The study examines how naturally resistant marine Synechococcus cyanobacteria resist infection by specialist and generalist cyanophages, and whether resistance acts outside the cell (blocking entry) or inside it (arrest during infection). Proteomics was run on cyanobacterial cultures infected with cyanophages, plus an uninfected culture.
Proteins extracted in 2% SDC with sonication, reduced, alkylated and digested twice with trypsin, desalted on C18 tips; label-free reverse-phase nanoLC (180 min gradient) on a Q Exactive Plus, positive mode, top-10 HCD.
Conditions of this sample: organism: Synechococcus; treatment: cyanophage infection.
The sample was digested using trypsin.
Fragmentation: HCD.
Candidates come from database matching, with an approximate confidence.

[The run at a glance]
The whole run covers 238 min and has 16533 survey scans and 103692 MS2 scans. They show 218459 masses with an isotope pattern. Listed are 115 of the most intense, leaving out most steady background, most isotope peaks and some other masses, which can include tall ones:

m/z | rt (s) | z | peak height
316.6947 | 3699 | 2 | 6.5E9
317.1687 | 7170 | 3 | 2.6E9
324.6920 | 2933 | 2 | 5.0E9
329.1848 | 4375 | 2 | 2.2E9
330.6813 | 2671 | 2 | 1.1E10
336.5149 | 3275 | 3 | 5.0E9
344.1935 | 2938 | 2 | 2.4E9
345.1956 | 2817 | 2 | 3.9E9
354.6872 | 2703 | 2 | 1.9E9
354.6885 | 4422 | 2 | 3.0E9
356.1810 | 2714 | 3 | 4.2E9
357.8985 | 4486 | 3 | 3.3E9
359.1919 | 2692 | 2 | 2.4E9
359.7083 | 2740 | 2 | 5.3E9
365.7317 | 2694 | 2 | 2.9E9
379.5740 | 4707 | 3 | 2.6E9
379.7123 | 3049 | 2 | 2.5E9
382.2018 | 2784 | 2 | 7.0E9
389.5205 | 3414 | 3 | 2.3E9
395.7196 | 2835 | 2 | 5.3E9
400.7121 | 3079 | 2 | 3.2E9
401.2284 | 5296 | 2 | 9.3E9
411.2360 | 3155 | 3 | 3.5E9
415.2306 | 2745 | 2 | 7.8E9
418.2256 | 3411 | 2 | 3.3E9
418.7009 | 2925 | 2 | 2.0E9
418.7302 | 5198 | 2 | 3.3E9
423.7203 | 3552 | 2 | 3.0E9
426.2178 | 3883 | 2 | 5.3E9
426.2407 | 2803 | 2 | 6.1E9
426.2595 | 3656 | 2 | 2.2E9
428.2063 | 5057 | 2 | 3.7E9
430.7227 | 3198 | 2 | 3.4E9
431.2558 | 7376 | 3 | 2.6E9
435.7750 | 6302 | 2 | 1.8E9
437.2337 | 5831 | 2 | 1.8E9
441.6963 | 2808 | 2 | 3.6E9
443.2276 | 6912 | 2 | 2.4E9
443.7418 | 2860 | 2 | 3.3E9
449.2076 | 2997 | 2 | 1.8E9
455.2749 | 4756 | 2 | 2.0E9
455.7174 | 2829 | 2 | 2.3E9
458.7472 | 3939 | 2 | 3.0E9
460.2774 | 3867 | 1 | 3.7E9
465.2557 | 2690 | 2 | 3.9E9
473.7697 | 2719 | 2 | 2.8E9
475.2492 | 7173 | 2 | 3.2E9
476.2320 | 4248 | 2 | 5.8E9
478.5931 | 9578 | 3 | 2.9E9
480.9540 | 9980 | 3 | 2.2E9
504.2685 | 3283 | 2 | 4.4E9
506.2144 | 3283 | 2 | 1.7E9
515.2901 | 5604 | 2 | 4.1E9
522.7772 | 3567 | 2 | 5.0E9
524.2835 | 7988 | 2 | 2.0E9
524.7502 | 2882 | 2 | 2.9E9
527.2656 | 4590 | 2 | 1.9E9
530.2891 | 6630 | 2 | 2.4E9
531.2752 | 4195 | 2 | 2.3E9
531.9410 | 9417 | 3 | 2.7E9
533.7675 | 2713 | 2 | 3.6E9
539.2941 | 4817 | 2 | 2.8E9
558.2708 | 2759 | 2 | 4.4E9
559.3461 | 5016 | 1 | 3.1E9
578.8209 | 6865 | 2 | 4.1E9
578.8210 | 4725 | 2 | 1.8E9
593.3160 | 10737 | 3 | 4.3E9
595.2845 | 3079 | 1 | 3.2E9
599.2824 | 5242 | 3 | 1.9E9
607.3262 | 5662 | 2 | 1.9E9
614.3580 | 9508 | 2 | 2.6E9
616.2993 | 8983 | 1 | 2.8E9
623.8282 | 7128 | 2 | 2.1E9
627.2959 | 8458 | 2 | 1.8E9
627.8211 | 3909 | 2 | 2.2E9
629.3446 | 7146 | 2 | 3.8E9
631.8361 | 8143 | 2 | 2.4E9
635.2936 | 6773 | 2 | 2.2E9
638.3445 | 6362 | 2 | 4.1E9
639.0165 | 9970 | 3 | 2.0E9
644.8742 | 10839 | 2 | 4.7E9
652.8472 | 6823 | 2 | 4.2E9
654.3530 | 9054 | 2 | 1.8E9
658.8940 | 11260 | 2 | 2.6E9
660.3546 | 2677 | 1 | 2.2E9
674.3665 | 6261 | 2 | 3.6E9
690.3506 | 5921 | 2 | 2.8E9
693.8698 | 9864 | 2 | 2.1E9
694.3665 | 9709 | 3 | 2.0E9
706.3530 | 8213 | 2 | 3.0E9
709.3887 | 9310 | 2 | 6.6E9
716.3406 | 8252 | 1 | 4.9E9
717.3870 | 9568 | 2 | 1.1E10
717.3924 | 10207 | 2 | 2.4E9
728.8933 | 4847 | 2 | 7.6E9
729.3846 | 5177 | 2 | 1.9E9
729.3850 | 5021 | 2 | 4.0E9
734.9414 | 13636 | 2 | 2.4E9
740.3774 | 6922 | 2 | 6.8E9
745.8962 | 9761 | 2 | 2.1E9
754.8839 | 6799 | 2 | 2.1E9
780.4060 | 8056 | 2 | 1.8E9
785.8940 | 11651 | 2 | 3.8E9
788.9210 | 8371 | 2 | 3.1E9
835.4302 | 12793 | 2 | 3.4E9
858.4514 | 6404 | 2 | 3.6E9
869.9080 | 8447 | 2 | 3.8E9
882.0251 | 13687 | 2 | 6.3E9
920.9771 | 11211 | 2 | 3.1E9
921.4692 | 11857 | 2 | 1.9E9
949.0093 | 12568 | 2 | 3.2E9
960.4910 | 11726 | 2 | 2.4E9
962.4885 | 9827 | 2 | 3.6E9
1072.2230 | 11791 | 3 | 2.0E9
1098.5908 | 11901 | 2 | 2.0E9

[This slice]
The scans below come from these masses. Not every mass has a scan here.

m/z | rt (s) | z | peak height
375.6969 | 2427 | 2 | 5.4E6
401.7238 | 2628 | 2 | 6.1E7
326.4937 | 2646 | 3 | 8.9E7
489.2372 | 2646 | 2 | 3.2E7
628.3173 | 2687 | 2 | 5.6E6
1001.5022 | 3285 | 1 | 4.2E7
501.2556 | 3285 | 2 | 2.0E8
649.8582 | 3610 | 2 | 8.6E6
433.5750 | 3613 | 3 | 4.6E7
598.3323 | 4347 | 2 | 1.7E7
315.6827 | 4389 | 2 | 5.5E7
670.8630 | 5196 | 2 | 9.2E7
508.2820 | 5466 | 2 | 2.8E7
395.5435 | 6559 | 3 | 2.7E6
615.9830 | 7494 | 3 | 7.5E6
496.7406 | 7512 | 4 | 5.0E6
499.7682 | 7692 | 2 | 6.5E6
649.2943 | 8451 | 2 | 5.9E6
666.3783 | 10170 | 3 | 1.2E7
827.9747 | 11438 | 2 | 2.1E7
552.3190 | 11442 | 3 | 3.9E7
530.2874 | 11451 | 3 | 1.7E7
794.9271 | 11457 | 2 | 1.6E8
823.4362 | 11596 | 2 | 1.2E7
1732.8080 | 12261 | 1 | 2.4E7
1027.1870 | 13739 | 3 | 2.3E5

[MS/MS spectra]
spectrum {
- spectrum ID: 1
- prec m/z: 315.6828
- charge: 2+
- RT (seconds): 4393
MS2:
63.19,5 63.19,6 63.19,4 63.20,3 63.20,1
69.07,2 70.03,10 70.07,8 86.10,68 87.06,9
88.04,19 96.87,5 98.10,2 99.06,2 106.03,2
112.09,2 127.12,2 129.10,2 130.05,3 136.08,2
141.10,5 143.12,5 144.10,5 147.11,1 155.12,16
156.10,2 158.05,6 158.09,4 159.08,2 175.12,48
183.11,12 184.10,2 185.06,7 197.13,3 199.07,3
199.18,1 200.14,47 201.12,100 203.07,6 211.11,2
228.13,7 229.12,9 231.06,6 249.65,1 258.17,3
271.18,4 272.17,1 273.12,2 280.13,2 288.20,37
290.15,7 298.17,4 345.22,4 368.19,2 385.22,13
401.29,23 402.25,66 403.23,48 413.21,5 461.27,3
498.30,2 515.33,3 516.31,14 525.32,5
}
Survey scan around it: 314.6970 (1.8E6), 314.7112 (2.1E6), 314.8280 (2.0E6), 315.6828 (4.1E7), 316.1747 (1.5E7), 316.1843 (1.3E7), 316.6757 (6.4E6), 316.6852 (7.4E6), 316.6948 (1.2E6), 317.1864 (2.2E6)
Assignments: none made
Putative peptide: unassigned

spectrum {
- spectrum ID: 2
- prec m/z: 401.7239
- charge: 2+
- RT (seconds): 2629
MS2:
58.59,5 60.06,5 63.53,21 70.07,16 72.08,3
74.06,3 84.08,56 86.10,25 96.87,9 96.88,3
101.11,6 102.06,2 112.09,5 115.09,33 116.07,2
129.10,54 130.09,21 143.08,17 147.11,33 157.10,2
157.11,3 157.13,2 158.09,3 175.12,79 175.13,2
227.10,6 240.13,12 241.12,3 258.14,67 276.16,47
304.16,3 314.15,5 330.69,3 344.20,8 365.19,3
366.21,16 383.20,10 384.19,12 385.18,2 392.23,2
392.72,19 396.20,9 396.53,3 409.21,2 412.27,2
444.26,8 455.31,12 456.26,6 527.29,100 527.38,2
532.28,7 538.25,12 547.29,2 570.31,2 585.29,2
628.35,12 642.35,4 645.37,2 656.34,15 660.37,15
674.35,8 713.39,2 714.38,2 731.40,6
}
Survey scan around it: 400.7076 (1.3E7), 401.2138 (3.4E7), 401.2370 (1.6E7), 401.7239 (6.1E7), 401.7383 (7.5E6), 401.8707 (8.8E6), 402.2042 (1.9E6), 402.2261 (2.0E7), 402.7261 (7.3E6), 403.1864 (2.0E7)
Assignments:
b5 527.29
y2-H2O 258.14
Imm-K-NH3 84.08
y1-H2O 129.10
y2 276.16
y1 147.11
a2 115.09
Imm-L/I 86.10
y1-NH3 130.09
parent-H2O++ 392.72
b2 143.08
y6++ 366.21
y5 660.37
b6 656.34
a6 628.35
internal-ALRD 456.26
y6 731.40
Imm-K 101.11
Imm-R-NH3 112.09
y5-H2O 642.35
y5++ 330.69
y6-H2O 713.39
y6-NH3 714.38
b4 412.27
y4 547.29
Imm-E 102.06
Putative peptide: AALRDEK, almost certain, 99%

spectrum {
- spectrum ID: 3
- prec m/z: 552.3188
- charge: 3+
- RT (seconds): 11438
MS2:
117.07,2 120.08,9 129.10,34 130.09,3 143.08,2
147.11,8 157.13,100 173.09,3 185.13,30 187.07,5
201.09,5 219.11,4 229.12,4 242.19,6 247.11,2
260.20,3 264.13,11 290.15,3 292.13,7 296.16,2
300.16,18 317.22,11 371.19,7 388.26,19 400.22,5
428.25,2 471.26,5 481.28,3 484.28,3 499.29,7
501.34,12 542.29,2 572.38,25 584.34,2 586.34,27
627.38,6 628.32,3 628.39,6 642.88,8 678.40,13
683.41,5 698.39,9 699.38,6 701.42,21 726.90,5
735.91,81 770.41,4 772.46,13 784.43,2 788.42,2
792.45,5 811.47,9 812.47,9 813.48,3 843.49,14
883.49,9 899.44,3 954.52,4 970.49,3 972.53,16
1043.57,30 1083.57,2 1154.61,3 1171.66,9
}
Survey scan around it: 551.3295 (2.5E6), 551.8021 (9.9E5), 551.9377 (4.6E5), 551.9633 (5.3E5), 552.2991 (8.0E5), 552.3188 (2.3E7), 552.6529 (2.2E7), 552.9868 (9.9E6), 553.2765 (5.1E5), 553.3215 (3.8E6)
Assignments:
a2 157.13
y15++ 735.91
y1-H2O 129.10
y11 1043.57
b2 185.13
y12++ 586.34
y6 572.38
y7 701.42
y4 388.26
b3 300.16
y10 972.53
y9 843.49
y14++ 678.40
y8 772.46
y5 501.34
y3 317.22
b9 883.49
y12 1171.66
y13++ 642.88
y1 147.11
b4 371.19
y2-H2O 242.19
internal-AE 201.09
internal-DA 187.07
internal-KAEA 400.22
b7 683.41
y15-H2O++ 726.90
y16++ 792.45
internal-LD 229.12
b10 954.52
b12 1154.61
b5 484.28
internal-AE-CO 173.09
y2 260.20
y1-NH3 130.09
b11 1083.57
internal-AA 143.08
internal-DAIK 428.25
b11++ 542.29
Putative peptide: ALDAIKAEAAEAIAGLK, almost certain, 99%

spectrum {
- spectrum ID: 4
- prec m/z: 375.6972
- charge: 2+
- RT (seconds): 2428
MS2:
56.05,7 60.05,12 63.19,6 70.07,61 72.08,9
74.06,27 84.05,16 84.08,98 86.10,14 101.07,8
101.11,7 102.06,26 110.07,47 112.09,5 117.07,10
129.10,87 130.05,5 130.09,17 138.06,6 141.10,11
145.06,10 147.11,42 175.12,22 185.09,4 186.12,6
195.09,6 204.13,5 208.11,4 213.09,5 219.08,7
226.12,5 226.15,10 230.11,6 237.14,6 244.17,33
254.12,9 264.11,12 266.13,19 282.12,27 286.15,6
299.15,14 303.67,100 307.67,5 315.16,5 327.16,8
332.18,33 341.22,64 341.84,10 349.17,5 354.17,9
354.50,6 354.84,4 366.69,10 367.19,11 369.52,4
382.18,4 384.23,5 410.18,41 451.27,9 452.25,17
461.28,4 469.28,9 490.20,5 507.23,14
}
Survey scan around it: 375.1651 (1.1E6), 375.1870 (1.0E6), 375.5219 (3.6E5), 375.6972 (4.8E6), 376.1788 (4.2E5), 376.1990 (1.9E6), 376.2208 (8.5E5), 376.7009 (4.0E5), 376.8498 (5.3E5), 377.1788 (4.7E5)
Assignments:
y5++ 303.67
Imm-K-NH3 84.08
y1-H2O 129.10
y3 341.22
Imm-P 70.07
Imm-H 110.07
y1 147.11
b4 410.18
y6++ 332.18
y2 244.17
b3 282.12
internal-HQ 266.13
y4-NH3 452.25
y1-NH3 130.09
Imm-Q-NH3 84.05
b5 507.23
a1 60.05
b3-H2O 264.11
parent-NH3++ 367.19
b2 145.06
parent-H2O++ 366.69
y2-H2O 226.15
a2 117.07
y4 469.28
y4-H2O 451.27
b5++ 254.12
Imm-Q 101.07
Imm-K 101.11
b5-NH3 490.20
internal-QP 226.12
a4 382.18
Putative peptide: SGHQPPK, almost certain, 99%

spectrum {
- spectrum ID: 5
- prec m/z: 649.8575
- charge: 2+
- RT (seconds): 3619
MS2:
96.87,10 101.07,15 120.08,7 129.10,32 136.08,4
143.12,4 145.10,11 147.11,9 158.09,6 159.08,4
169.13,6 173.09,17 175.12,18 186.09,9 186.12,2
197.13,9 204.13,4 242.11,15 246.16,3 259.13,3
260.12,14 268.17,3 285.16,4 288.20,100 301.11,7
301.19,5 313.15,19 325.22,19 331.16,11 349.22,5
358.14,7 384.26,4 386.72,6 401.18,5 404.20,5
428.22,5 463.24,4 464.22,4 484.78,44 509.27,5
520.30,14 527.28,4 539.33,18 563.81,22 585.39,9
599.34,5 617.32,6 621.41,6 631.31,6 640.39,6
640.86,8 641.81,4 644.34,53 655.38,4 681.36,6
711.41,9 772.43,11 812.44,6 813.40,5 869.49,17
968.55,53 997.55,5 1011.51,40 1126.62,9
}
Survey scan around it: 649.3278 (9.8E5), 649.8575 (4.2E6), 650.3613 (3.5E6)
Assignments:
y2 288.20
y6 644.34
y9 968.55
y9++ 484.78
b11 1011.51
y11++ 563.81
b4-H2O 313.15
internal-PVK 325.22
y1 175.12
b2 173.09
b3-H2O 242.11
b3 260.12
y10++ 520.30
a2 145.10
b4 331.16
y7 772.43
internal-PV 197.13
y11 1126.62
parent-H2O++ 640.86
internal-PV-CO 169.13
y7++ 386.72
y1-NH3 158.09
b6-H2O 509.27
b5 428.22
y12++ 599.34
internal-AS 159.08
b7 655.38
b6 527.28
internal-APV 268.17
Putative peptide: TASAPVKPGSDLR, almost certain, 99%

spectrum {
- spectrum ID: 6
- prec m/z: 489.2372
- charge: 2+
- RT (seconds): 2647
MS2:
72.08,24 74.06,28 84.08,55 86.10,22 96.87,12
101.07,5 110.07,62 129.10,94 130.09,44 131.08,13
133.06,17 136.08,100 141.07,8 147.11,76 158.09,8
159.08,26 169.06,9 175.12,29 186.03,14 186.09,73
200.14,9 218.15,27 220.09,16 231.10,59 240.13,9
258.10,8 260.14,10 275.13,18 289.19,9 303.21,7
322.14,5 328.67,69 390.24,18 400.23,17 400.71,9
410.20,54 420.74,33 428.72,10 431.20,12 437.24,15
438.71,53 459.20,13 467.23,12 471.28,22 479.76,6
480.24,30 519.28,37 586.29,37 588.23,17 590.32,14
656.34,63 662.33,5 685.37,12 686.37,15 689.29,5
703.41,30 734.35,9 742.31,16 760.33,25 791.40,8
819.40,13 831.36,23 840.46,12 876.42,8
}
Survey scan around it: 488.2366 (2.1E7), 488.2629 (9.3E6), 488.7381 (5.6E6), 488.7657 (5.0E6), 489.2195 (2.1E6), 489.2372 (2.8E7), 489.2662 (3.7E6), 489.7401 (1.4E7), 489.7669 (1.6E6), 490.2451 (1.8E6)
Assignments:
Imm-Y 136.08
y1-H2O 129.10
y1 147.11
y6++ 328.67
y6 656.34
Imm-H 110.07
internal-ET 231.10
Imm-K-NH3 84.08
y7++ 410.20
y8++ 438.71
y1-NH3 130.09
y5 519.28
parent-H2O++ 480.24
a1 74.06
y2 218.15
b2 159.08
b7 760.33
b8 831.36
y4 390.24
b7-H2O 742.31
a2 131.08
y7 819.40
b4 459.20
a4 431.20
y5++ 260.14
y2-H2O 200.14
y3 289.19
y8 876.42
b2-H2O 141.07
b6 689.29
b3 322.14
Putative peptide: TGYHETAAK, almost certain, 99%

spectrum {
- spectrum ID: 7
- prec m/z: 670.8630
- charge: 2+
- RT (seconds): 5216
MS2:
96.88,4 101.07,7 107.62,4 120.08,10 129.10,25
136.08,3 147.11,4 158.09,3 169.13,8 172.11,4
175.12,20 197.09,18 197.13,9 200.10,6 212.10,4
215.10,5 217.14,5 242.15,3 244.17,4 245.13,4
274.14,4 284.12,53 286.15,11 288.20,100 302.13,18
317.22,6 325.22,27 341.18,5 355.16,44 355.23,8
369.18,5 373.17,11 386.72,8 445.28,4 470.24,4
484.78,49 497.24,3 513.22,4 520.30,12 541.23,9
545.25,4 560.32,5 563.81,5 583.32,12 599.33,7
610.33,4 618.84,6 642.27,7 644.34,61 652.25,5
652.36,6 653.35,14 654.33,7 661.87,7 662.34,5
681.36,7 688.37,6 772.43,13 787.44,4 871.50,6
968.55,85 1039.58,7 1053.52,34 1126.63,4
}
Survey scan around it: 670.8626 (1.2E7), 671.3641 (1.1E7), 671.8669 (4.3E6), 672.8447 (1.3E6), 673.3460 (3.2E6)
Relative to scan 5, the neutral mass is about 42.01 Da heavier. Recurring here: scan 5's y7, y7++, y9, y9++, y10++, y11, y11++ and y12++. Moved by the same mass: that scan's b2 to 215.10, b3 to 302.13, b4 to 373.17, b11 to 1053.52.
Assignments:
y2 288.20
y9 968.55
y6 644.34
b3-H2O 284.12
y9++ 484.78
b4-H2O 355.16
b11 1053.52
internal-PVK 325.22
y1 175.12
b3 302.13
b2-H2O 197.09
y7 772.43
y10++ 520.30
b4 373.17
internal-PV 197.13
internal-PV-CO 169.13
y7++ 386.72
y10 1039.58
y12++ 599.33
y8 871.50
y11++ 563.81
b2 215.10
y11 1126.63
a3 274.14
y1-NH3 158.09
Putative peptide: (ac)-TASAPVKPGSDLR, almost certain, 99%

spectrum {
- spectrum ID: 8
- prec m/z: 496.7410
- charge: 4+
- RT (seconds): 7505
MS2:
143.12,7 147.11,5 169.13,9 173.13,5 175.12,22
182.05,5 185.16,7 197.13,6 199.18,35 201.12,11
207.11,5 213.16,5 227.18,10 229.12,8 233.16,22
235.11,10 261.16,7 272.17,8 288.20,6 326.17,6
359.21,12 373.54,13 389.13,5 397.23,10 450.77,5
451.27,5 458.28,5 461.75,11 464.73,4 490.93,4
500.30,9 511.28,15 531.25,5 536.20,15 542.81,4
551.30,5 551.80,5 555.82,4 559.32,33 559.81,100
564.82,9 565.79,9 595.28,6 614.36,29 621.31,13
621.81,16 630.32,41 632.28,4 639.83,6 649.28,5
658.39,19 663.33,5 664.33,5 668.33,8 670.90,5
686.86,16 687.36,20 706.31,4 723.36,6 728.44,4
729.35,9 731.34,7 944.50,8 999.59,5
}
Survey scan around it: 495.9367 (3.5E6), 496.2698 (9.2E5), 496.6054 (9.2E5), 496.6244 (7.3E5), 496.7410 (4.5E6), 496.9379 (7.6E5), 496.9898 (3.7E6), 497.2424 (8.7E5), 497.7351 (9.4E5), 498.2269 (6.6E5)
Assignments:
y9++ 559.81
y1 175.12
b5 536.20
y8++ 511.28
y9+++ 373.54
y7++ 461.75
b2 235.11
y6++ 397.23
y11++ 668.33
y10++ 639.83
internal-PVE 326.17
y9-NH3++ 13C 551.80
a2 207.11
internal-SDAD 389.13
y5-NH3 663.33
b6 649.28
y9-NH3++ 551.30
b7 706.31
Putative peptide: FSDADLGC(cam)PVELPHRDR, almost certain, 99%

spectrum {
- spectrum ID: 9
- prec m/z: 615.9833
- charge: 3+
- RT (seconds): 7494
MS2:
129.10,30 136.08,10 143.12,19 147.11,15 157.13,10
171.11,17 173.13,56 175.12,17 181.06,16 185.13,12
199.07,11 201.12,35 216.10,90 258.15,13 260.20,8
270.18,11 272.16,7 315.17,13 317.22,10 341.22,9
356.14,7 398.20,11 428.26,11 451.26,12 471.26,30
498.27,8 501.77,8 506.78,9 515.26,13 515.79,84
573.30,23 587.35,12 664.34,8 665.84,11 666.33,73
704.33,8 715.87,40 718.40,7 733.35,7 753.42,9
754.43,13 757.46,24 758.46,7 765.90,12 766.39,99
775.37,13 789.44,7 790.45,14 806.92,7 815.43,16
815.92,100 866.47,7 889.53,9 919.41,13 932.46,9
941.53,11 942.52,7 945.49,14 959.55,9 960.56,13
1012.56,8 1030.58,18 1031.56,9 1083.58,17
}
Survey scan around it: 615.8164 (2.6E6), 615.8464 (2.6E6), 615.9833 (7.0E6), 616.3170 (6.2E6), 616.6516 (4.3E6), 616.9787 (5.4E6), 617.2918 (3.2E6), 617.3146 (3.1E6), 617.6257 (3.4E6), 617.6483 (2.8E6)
Assignments:
y15++ 815.92
y14++ 766.39
b2 216.10
y9++ 515.79
y12++ 666.33
internal-VT-CO 173.13
y13++ 715.87
internal-VT 201.12
y10++ 573.30
internal-GI-CO 143.12
internal-GI 171.11
y1 175.12
b3 315.17
internal-TVG 258.15
internal-AL 185.13
y8++ 451.26
internal-SALR 428.26
b2-NH3 199.07
b4-H2O 398.20
internal-AL-CO 157.13
y9-H2O++ 506.78
y9-H2O 1012.56
y15-H2O++ 806.92
internal-SAL 272.16
Putative peptide: SQVTVGEN(deam)EGIESALRR, almost certain, 99%

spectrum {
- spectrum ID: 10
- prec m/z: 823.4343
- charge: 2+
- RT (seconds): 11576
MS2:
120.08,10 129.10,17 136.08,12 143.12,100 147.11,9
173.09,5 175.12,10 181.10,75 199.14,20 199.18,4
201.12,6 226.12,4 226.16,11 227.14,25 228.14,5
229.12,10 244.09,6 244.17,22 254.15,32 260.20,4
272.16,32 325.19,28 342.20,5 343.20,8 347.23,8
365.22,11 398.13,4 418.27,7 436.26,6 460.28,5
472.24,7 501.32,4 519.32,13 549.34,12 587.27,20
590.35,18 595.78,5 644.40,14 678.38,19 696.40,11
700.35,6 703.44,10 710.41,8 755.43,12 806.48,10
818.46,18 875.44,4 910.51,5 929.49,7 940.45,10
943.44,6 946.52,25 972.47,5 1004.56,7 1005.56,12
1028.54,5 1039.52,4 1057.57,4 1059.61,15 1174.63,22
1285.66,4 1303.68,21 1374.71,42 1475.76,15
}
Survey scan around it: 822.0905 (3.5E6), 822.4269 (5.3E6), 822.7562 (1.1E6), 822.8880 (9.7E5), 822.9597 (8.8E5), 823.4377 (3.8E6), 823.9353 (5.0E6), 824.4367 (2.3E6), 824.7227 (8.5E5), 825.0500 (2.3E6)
Assignments:
a1 143.12
y13 1374.71
b2 272.16
b2-H2O 254.15
b3-H2O 325.19
y9 946.52
a2 244.17
y11 1174.63
y12 1303.68
b5 587.27
y8 818.46
y6 590.35
y1-H2O 129.10
y14 1475.76
y10 1059.61
y5 519.32
internal-DL 229.12
y7 703.44
y1 147.11
y3 347.23
b3 343.20
b4 472.24
y4 418.27
y9-NH3 929.49
internal-SL 201.12
b6 700.35
b8 943.44
internal-QD 244.09
internal-TA 173.09
y12-H2O 1285.66
y2 260.20
Putative peptide: (cam)-LTAEDLQDIATASLK, more likely than not, 80%

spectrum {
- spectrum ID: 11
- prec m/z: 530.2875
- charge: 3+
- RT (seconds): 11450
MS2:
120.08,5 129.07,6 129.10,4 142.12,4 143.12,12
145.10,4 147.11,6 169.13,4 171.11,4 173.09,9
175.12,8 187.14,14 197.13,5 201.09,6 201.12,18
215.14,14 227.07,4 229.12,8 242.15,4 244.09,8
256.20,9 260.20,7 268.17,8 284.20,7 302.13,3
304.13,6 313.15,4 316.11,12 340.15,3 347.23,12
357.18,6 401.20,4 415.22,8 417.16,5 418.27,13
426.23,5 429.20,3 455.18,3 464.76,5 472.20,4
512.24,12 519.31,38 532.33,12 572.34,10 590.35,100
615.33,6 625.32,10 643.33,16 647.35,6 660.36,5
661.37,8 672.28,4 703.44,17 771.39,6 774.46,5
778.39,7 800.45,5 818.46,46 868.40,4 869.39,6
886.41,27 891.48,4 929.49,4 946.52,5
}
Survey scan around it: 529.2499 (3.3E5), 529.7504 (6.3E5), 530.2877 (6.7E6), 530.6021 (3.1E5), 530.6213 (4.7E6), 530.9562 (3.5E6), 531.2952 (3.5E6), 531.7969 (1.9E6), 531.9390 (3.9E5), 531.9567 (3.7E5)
Assignments:
y6 590.35
y8 818.46
y5 519.31
b8 886.41
y4-NH3++ 201.12
y7 703.44
b6 643.33
a2 187.14
b2 215.14
y4 418.27
b5-H2O 512.24
y3 347.23
internal-AED 316.11
y6-H2O 572.34
b6-H2O 625.32
internal-TA 173.09
internal-QD 244.09
b3-H2O 268.17
internal-DL 229.12
b4 415.22
y2 260.20
y1 147.11
b7 771.39
b8-NH3 869.39
a6 615.33
internal-DLQ 357.18
internal-AE 201.09
y9-H2O++ 464.76
internal-TAED 417.16
y9 946.52
y8-H2O 800.45
b2-H2O 197.13
b8-H2O 868.40
internal-DIAT 401.20
internal-LQ 242.15
y9-NH3 929.49
y1-H2O 129.10
internal-TA-CO 145.10
internal-AEDL 429.20
internal-TAE 302.13
Putative peptide: LTAEDLQDIATASLK, almost certain, 99%

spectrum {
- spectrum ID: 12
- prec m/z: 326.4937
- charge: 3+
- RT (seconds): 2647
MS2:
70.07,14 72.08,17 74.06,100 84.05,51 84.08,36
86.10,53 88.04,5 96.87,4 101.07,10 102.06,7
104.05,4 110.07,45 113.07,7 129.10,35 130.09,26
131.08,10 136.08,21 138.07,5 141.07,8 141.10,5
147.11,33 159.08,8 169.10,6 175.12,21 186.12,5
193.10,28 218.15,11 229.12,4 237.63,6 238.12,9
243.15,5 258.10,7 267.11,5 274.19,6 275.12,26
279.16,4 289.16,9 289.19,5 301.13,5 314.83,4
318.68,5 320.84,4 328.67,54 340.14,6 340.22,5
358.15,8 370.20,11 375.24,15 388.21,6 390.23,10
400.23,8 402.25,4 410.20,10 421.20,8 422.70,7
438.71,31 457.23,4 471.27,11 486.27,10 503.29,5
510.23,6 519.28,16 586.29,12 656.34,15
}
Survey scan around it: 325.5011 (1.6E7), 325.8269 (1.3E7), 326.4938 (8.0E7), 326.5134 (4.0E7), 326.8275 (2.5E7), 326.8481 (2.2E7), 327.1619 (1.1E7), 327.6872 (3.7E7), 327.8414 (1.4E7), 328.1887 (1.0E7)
Same neutral mass as scan 6, in a different charge state and at about the same time. Recurring here: that scan's y2, y3, y4, y5, y6, y6++, y7++ and y8++.
Assignments:
y1++ 74.06
y6++ 328.67
Imm-E-H2O 84.05
Imm-H 110.07
Imm-K-NH3 84.08
y1-H2O 129.10
y1 147.11
y8++ 438.71
y1-NH3 130.09
Imm-Y 136.08
y5 519.28
y6 656.34
y2 218.15
y7++ 410.20
a2 131.08
y4 390.23
internal-GYH 358.15
b2 159.08
b2-H2O 141.07
Imm-E 102.06
internal-HE 267.11
y3 289.19
internal-YH 301.13
Putative peptide: TGYHETAAK, almost certain, 99%

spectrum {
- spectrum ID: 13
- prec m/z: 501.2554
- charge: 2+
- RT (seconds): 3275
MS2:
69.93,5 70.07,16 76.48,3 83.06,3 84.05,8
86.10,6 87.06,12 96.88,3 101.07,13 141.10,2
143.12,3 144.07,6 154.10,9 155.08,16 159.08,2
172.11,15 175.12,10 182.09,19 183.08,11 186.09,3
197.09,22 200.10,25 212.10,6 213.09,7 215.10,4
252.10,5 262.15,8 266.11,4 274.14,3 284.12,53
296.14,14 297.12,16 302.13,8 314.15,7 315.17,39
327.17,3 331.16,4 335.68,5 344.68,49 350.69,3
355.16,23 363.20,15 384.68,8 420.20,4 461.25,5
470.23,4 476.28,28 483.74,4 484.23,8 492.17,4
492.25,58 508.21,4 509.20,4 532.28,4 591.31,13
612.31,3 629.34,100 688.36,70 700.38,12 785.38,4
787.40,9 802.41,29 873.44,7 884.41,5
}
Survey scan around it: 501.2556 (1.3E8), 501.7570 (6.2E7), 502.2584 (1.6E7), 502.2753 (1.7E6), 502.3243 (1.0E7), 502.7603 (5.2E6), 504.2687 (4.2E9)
Assignments:
y6 629.34
parent-H2O++ 492.25
b3-H2O 284.12
y6++ 315.17
b4-H2O 355.16
b2-H2O 197.09
Imm-P 70.07
Imm-Q 101.07
y7 700.38
y1 175.12
y8 787.40
b3 302.13
Imm-Q-NH3 84.05
b1 144.07
y4 461.25
y5 532.28
b2 215.10
internal-ASAP 327.17
a3 274.14
y6-NH3 612.31
y7++ 350.69
internal-AS 159.08
Putative peptide: (ac)-TASAPASAQR, almost certain, 98%
Looks chimeric with: QANPDLTSR, 2+, precursor 501.26. Ions: b2 200.10, y2 262.15, b3 314.15, y3 363.20, y4 476.28, y5 591.31, y6 688.36, y7 802.41, y8 873.44

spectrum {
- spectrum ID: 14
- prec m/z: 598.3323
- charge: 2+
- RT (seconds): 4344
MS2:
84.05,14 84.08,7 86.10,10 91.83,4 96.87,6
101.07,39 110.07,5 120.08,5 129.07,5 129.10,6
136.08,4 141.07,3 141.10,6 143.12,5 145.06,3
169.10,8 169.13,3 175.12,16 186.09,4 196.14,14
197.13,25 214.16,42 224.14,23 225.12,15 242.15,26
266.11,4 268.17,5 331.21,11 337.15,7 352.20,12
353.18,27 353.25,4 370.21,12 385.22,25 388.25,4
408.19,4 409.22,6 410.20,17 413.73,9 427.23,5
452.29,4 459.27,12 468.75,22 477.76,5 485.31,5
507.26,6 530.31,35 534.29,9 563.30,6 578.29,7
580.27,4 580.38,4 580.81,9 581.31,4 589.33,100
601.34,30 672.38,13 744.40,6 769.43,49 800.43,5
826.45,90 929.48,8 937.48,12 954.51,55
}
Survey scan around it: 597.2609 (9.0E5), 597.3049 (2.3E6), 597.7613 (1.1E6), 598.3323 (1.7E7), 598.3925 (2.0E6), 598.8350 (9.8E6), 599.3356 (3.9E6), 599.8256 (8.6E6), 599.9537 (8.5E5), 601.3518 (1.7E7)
Assignments:
parent-H2O++ 589.33
y9 826.45
y10 954.51
y8 769.43
a2 214.16
a1 101.07
y5 530.31
y6 601.34
b3-NH3 353.18
b2 242.15
y8++ 385.22
b2-H2O 224.14
b4-NH3 410.20
y1 175.12
b2-NH3 225.12
Imm-Q-NH3 84.05
y7 672.38
y4 459.27
y10-NH3 937.48
b3-H2O 352.20
b3 370.21
y3 331.21
Imm-L/I 86.10
y9++ 413.73
internal-PA 169.10
b6-NH3 578.29
internal-PA-CO 141.10
b4-H2O 409.22
b5-NH3 507.26
y10++ 477.76
b4 427.23
internal-QG 186.09
Putative peptide: QLQGPAAAQGVR, almost certain, 99%

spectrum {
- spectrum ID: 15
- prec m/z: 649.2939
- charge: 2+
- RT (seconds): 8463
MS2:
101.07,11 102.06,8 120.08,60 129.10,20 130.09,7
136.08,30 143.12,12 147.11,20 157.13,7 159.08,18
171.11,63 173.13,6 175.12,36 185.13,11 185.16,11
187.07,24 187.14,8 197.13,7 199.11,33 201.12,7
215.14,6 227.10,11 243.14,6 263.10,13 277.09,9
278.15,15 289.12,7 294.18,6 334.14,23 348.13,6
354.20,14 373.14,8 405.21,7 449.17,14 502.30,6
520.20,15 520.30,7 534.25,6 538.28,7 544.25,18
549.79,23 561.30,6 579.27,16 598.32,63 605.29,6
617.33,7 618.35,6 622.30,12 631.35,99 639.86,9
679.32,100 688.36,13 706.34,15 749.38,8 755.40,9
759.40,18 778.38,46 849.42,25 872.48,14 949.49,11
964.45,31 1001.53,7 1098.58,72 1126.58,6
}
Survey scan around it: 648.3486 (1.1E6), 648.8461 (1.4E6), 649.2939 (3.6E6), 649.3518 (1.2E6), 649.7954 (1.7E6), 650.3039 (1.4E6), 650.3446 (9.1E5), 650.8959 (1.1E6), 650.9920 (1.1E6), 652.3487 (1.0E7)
Assignments:
y6 679.32
Imm-F 120.08
y7 778.38
y1 175.12
y9 964.45
y8 849.42
b2 187.07
b3 334.14
a2 159.08
b5 520.20
b4 449.17
y5 622.30
Imm-E 102.06
Putative peptide: DAFDAVGGFNER, almost certain, 99%
Looks chimeric with: TPPELAADIVDR, 2+, precursor 648.84. Ions: b2 199.11, y4 502.30, y5 617.33, y6 688.36, y7 759.40, y8 872.48, y9 1001.53, y10 1098.58

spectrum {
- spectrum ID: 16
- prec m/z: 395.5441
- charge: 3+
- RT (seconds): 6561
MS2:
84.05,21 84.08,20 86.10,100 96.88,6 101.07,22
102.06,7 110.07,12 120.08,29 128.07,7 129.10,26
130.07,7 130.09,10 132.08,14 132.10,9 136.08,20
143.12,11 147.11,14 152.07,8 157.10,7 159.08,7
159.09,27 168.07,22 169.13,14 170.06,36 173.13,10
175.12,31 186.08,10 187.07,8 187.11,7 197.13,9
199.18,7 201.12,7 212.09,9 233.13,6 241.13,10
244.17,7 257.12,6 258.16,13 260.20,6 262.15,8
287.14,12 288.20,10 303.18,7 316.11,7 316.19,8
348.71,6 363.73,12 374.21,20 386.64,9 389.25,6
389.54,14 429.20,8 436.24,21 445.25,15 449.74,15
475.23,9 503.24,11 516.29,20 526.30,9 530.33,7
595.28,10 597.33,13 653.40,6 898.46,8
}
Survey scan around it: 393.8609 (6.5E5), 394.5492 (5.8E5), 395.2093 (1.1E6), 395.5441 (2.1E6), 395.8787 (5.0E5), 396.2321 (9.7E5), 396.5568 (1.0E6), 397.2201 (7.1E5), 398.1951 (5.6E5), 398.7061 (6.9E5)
Assignments:
Imm-L/I 86.10
Imm-W 159.09
y1-H2O 129.10
Imm-E-H2O 84.05
Imm-K-NH3 84.08
y8++ 449.74
y1 147.11
parent-NH3+++ 389.54
y5 597.33
a2 258.16
Imm-H 110.07
y1-NH3 130.09
y4 526.30
y8 898.46
Imm-E 102.06
y2 260.20
y6++ 348.71
Putative peptide: WVSDVAHELK at M+1, highly likely, 95%

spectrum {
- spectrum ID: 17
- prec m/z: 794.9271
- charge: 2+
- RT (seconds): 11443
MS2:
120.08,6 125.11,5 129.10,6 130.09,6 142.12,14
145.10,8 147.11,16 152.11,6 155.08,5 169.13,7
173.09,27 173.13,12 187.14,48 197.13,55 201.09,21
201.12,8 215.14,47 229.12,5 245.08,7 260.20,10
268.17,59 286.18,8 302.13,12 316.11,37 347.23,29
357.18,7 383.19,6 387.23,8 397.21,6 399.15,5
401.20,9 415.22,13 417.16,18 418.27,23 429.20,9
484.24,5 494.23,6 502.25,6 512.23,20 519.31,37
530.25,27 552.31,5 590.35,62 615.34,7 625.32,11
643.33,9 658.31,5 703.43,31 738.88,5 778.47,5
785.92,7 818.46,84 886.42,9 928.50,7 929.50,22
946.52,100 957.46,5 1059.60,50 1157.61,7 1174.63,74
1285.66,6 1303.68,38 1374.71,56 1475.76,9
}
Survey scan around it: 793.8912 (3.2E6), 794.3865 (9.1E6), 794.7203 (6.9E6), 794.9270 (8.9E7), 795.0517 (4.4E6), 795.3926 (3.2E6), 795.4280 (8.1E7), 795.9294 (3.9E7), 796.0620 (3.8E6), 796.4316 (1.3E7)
The same neutral mass as scan 11, in a different charge state and at about the same time. Recurring here: that scan's y2, y3, y4, y5, y6, y7, y8 and y9.
Assignments:
y9 946.52
y8 818.46
y11 1174.63
y6 590.35
b3-H2O 268.17
y13 1374.71
b2-H2O 197.13
y10 1059.60
a2 187.14
b2 215.14
y12 1303.68
y5 519.31
internal-AED 316.11
y7 703.43
y3 347.23
internal-TA 173.09
b5 530.25
y4 418.27
y9-NH3 929.50
internal-AE 201.09
b5-H2O 512.23
internal-TAED 417.16
y1 147.11
b4 415.22
internal-SL-CO 173.13
internal-TAE 302.13
b6-H2O 625.32
y2 260.20
internal-DIAT 401.20
internal-AEDL 429.20
b6 643.33
y14 1475.76
b8 886.42
b3 286.18
a4 387.23
internal-SL 201.12
internal-TA-CO 145.10
parent-H2O++ 785.92
internal-DLQ 357.18
internal-ED 245.08
y11-NH3 1157.61
y9-H2O 928.50
a6 615.34
a5 502.25
y12-H2O 1285.66
b4-H2O 397.21
y1-H2O 129.10
y1-NH3 130.09
internal-DL 229.12
internal-TA-H2O 155.08
Putative peptide: LTAEDLQDIATASLK, almost certain, 99%

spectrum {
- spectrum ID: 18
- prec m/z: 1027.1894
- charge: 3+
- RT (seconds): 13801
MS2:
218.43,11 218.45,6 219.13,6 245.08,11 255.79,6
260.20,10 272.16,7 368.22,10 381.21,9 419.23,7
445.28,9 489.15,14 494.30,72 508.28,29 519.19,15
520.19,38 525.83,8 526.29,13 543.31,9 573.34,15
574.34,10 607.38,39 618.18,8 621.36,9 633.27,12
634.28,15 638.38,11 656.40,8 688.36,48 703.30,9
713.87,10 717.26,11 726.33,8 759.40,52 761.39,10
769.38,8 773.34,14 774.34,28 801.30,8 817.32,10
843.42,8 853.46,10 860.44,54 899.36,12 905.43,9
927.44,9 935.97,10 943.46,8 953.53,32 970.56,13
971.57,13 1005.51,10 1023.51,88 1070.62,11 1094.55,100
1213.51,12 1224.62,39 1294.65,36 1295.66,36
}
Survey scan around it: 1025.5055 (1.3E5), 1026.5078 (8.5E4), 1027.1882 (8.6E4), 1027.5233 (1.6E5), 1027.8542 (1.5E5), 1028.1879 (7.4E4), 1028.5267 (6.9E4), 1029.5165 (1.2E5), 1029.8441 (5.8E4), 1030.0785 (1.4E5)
Assignments:
y11 1094.55
y10 1023.51
y9 860.44
y8 759.40
y7 688.36
b12-H2O 1295.66
y13 1294.65
b9-NH3 953.53
y6 573.34
internal-EDED 489.15
b5-NH3 526.29
b9 13C 971.57
b9 970.56
b6-H2O 638.38
internal-ED 245.08
y2 260.20
y10-H2O 1005.51
b5 543.31
y4 445.28
y9-NH3 843.42
b6 656.40
internal-TVA 272.16
Putative peptide: QVTLTLTNVVEDEDEVTVAYTAN(deam)GANALK, highly likely, 90%

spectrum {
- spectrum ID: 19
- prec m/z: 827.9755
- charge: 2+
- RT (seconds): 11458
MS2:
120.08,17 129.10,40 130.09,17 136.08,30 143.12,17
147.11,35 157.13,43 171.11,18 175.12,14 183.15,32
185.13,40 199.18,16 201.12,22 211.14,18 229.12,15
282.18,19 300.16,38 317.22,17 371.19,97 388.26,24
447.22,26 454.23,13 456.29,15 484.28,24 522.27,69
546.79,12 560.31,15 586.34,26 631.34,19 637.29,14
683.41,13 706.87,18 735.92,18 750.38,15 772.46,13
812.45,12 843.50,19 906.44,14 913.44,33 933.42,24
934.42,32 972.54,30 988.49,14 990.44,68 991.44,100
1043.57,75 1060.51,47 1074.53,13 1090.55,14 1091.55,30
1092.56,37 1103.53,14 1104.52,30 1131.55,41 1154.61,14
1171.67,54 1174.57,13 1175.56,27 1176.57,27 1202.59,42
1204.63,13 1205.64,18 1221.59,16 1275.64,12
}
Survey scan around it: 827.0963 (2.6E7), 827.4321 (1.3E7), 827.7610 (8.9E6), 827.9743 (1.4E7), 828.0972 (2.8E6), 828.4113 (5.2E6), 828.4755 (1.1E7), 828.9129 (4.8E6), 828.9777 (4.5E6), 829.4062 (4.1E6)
Same neutral mass as scan 3, at another charge and at about the same time. Recurring here: scan 3's y4, y8, y9, y10, y11, y12, y12++ and y15++.
Assignments:
b4 371.19
y11 1043.57
y12 1171.67
a2 157.13
b2 185.13
y1-H2O 129.10
b3 300.16
y1 147.11
y10 972.54
y12++ 586.34
b5 484.28
y4 388.26
y9 843.50
y15++ 735.92
y3 317.22
y1-NH3 130.09
a5 456.29
b12 1154.61
y8 772.46
b7 683.41
b8 812.45
Putative peptide: ALDAIKAEAAEAIAGLK, almost certain, 99%

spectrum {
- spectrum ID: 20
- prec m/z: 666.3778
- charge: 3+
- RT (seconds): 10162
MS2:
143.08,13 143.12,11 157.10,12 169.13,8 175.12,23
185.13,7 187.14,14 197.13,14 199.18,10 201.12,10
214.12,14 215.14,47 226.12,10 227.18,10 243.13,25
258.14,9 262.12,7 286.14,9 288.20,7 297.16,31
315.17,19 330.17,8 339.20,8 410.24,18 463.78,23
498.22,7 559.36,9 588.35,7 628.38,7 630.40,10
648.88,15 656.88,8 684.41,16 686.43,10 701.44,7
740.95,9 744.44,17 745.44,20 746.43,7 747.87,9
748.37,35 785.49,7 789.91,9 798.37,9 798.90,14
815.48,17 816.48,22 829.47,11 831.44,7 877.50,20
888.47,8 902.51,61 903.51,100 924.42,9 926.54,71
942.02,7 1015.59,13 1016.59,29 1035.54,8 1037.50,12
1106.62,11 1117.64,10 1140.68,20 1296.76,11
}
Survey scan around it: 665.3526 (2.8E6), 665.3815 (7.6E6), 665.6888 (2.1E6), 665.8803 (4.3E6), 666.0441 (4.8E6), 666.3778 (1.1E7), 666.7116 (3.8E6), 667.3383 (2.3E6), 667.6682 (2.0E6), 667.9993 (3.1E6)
Assignments:
y8 926.54
b18-H2O++ 902.51
a2 215.14
b2 243.13
y8++ 463.78
y1 175.12
y10 1140.68
y17++ 877.50
y13++ 684.41
y12++ 648.88
y12 1296.76
internal-EGV 286.14
internal-GVT 258.14
y14++ 740.95
a3 330.17
internal-LPQ 339.20
y5 588.35
y18++ 942.02
b5-H2O 498.22
Putative peptide: LEDGTLAGVTLPQLEGVKR at M+1, almost certain, 99%

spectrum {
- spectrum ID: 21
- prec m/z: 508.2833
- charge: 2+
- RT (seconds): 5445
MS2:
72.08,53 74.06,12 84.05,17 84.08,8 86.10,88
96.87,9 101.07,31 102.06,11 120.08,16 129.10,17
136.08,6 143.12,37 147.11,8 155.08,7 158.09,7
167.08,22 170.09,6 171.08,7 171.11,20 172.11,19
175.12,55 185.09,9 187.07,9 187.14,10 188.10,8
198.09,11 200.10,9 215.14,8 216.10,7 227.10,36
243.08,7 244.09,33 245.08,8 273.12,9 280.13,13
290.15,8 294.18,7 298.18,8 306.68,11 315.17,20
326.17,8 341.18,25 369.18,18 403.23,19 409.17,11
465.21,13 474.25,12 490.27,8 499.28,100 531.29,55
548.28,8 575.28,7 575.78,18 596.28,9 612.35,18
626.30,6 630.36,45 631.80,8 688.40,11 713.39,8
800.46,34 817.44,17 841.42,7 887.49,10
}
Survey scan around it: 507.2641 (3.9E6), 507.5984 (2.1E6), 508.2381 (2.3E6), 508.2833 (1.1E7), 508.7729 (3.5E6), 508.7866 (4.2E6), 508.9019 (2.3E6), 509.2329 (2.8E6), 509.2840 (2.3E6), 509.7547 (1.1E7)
Assignments:
parent-H2O++ 499.28
Imm-L/I 86.10
y1 175.12
y4 531.29
Imm-V 72.08
y5 630.36
internal-GL-CO 143.12
y7 800.46
a1 101.07
internal-GL 171.11
y3 403.23
b4-NH3 369.18
y5-H2O 612.35
Imm-Q-NH3 84.05
b2-H2O 198.09
y5-H2O++ 306.68
y8 887.49
b3 273.12
y2 290.15
a2 188.10
b2 216.10
y1-NH3 158.09
Putative peptide: QSGLVQIDR, almost certain, 99%

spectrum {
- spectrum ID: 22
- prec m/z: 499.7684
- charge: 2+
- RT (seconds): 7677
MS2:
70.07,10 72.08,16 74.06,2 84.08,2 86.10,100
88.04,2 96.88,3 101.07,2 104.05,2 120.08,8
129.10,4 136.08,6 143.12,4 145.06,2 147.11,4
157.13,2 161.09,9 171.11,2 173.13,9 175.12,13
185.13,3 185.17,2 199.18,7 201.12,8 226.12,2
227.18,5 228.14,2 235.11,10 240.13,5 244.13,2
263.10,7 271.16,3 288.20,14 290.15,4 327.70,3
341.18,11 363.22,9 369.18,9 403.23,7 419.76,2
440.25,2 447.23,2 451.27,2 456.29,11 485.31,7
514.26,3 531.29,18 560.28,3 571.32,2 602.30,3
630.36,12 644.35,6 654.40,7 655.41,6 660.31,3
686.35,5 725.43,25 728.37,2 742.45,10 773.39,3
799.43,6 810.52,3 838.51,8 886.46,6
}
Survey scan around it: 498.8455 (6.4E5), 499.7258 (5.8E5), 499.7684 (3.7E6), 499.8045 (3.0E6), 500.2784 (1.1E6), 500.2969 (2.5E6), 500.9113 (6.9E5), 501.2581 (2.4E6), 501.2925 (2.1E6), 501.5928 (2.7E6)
Against scan 21, the neutral mass is about 17.03 Da lighter. Shared peaks include scan 21's y1, y2, y3, y4 and y5.
Assignments:
Imm-L/I 86.10
y6-H2O 725.43
y4 531.29
Imm-V 72.08
y1 175.12
y5 630.36
a4 341.18
y6-H2O++ 363.22
b4 369.18
y3 403.23
y2 290.15
internal-GL-CO 143.12
y4-NH3 514.26
internal-GL 171.11
Imm-Q 101.07
internal-SG 145.06
Imm-D 88.04
internal-VQ 228.14
Putative peptide: (pyro)-QSGLVQIDR, almost certain, 99%

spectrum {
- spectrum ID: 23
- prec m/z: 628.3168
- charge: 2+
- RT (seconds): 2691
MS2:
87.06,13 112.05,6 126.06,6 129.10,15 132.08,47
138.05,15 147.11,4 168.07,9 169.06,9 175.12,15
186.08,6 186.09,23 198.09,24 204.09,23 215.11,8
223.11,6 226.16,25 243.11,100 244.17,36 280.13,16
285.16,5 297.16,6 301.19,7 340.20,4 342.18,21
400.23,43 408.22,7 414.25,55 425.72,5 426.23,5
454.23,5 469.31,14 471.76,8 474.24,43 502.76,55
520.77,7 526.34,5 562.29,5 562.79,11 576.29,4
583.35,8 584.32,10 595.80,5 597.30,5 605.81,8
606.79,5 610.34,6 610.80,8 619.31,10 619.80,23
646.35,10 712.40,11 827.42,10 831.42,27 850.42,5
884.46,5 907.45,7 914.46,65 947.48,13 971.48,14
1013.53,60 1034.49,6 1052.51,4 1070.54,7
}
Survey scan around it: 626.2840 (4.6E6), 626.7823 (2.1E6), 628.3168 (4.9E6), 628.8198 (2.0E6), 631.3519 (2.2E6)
Assignments:
b2 243.11
y8 914.46
y9 1013.53
y2 244.17
y2-H2O 226.16
parent-NH3++ 619.80
b3 342.18
y1-H2O 129.10
y4 469.31
a1 87.06
y6 712.40
y10-NH3++ 562.79
y7 827.42
parent-H2O++ 619.31
a2 215.11
y5 583.35
y10-H2O++ 562.29
internal-NPK 340.20
y1 147.11
Putative peptide: (cam)-GQVSDENPKPK, more likely than not, 65%

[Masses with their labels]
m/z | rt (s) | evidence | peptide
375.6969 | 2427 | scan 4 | SGHQPPK
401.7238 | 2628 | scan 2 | AALRDEK
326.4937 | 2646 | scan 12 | TGYHETAAK
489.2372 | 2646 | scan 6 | TGYHETAAK
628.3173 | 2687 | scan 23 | (cam)-GQVSDENPKPK (uncertain)
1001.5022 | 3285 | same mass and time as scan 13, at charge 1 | (ac)-TASAPASAQR
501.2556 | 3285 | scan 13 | (ac)-TASAPASAQR
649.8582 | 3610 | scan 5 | TASAPVKPGSDLR
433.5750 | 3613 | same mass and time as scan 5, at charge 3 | TASAPVKPGSDLR
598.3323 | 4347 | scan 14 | QLQGPAAAQGVR
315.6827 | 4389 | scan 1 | unassigned
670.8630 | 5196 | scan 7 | (ac)-TASAPVKPGSDLR
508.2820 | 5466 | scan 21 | QSGLVQIDR
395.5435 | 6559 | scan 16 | WVSDVAHELK at M+1
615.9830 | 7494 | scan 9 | SQVTVGEN(deam)EGIESALRR
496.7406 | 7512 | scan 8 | FSDADLGC(cam)PVELPHRDR
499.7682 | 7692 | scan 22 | (pyro)-QSGLVQIDR
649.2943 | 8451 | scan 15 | DAFDAVGGFNER
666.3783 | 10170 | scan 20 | LEDGTLAGVTLPQLEGVKR at M+1
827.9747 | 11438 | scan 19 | ALDAIKAEAAEAIAGLK
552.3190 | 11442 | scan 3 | ALDAIKAEAAEAIAGLK
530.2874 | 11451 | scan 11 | LTAEDLQDIATASLK
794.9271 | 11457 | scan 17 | LTAEDLQDIATASLK
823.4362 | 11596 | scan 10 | (cam)-LTAEDLQDIATASLK (uncertain)
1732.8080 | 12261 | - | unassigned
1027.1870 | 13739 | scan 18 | QVTLTLTNVVEDEDEVTVAYTAN(deam)GANALK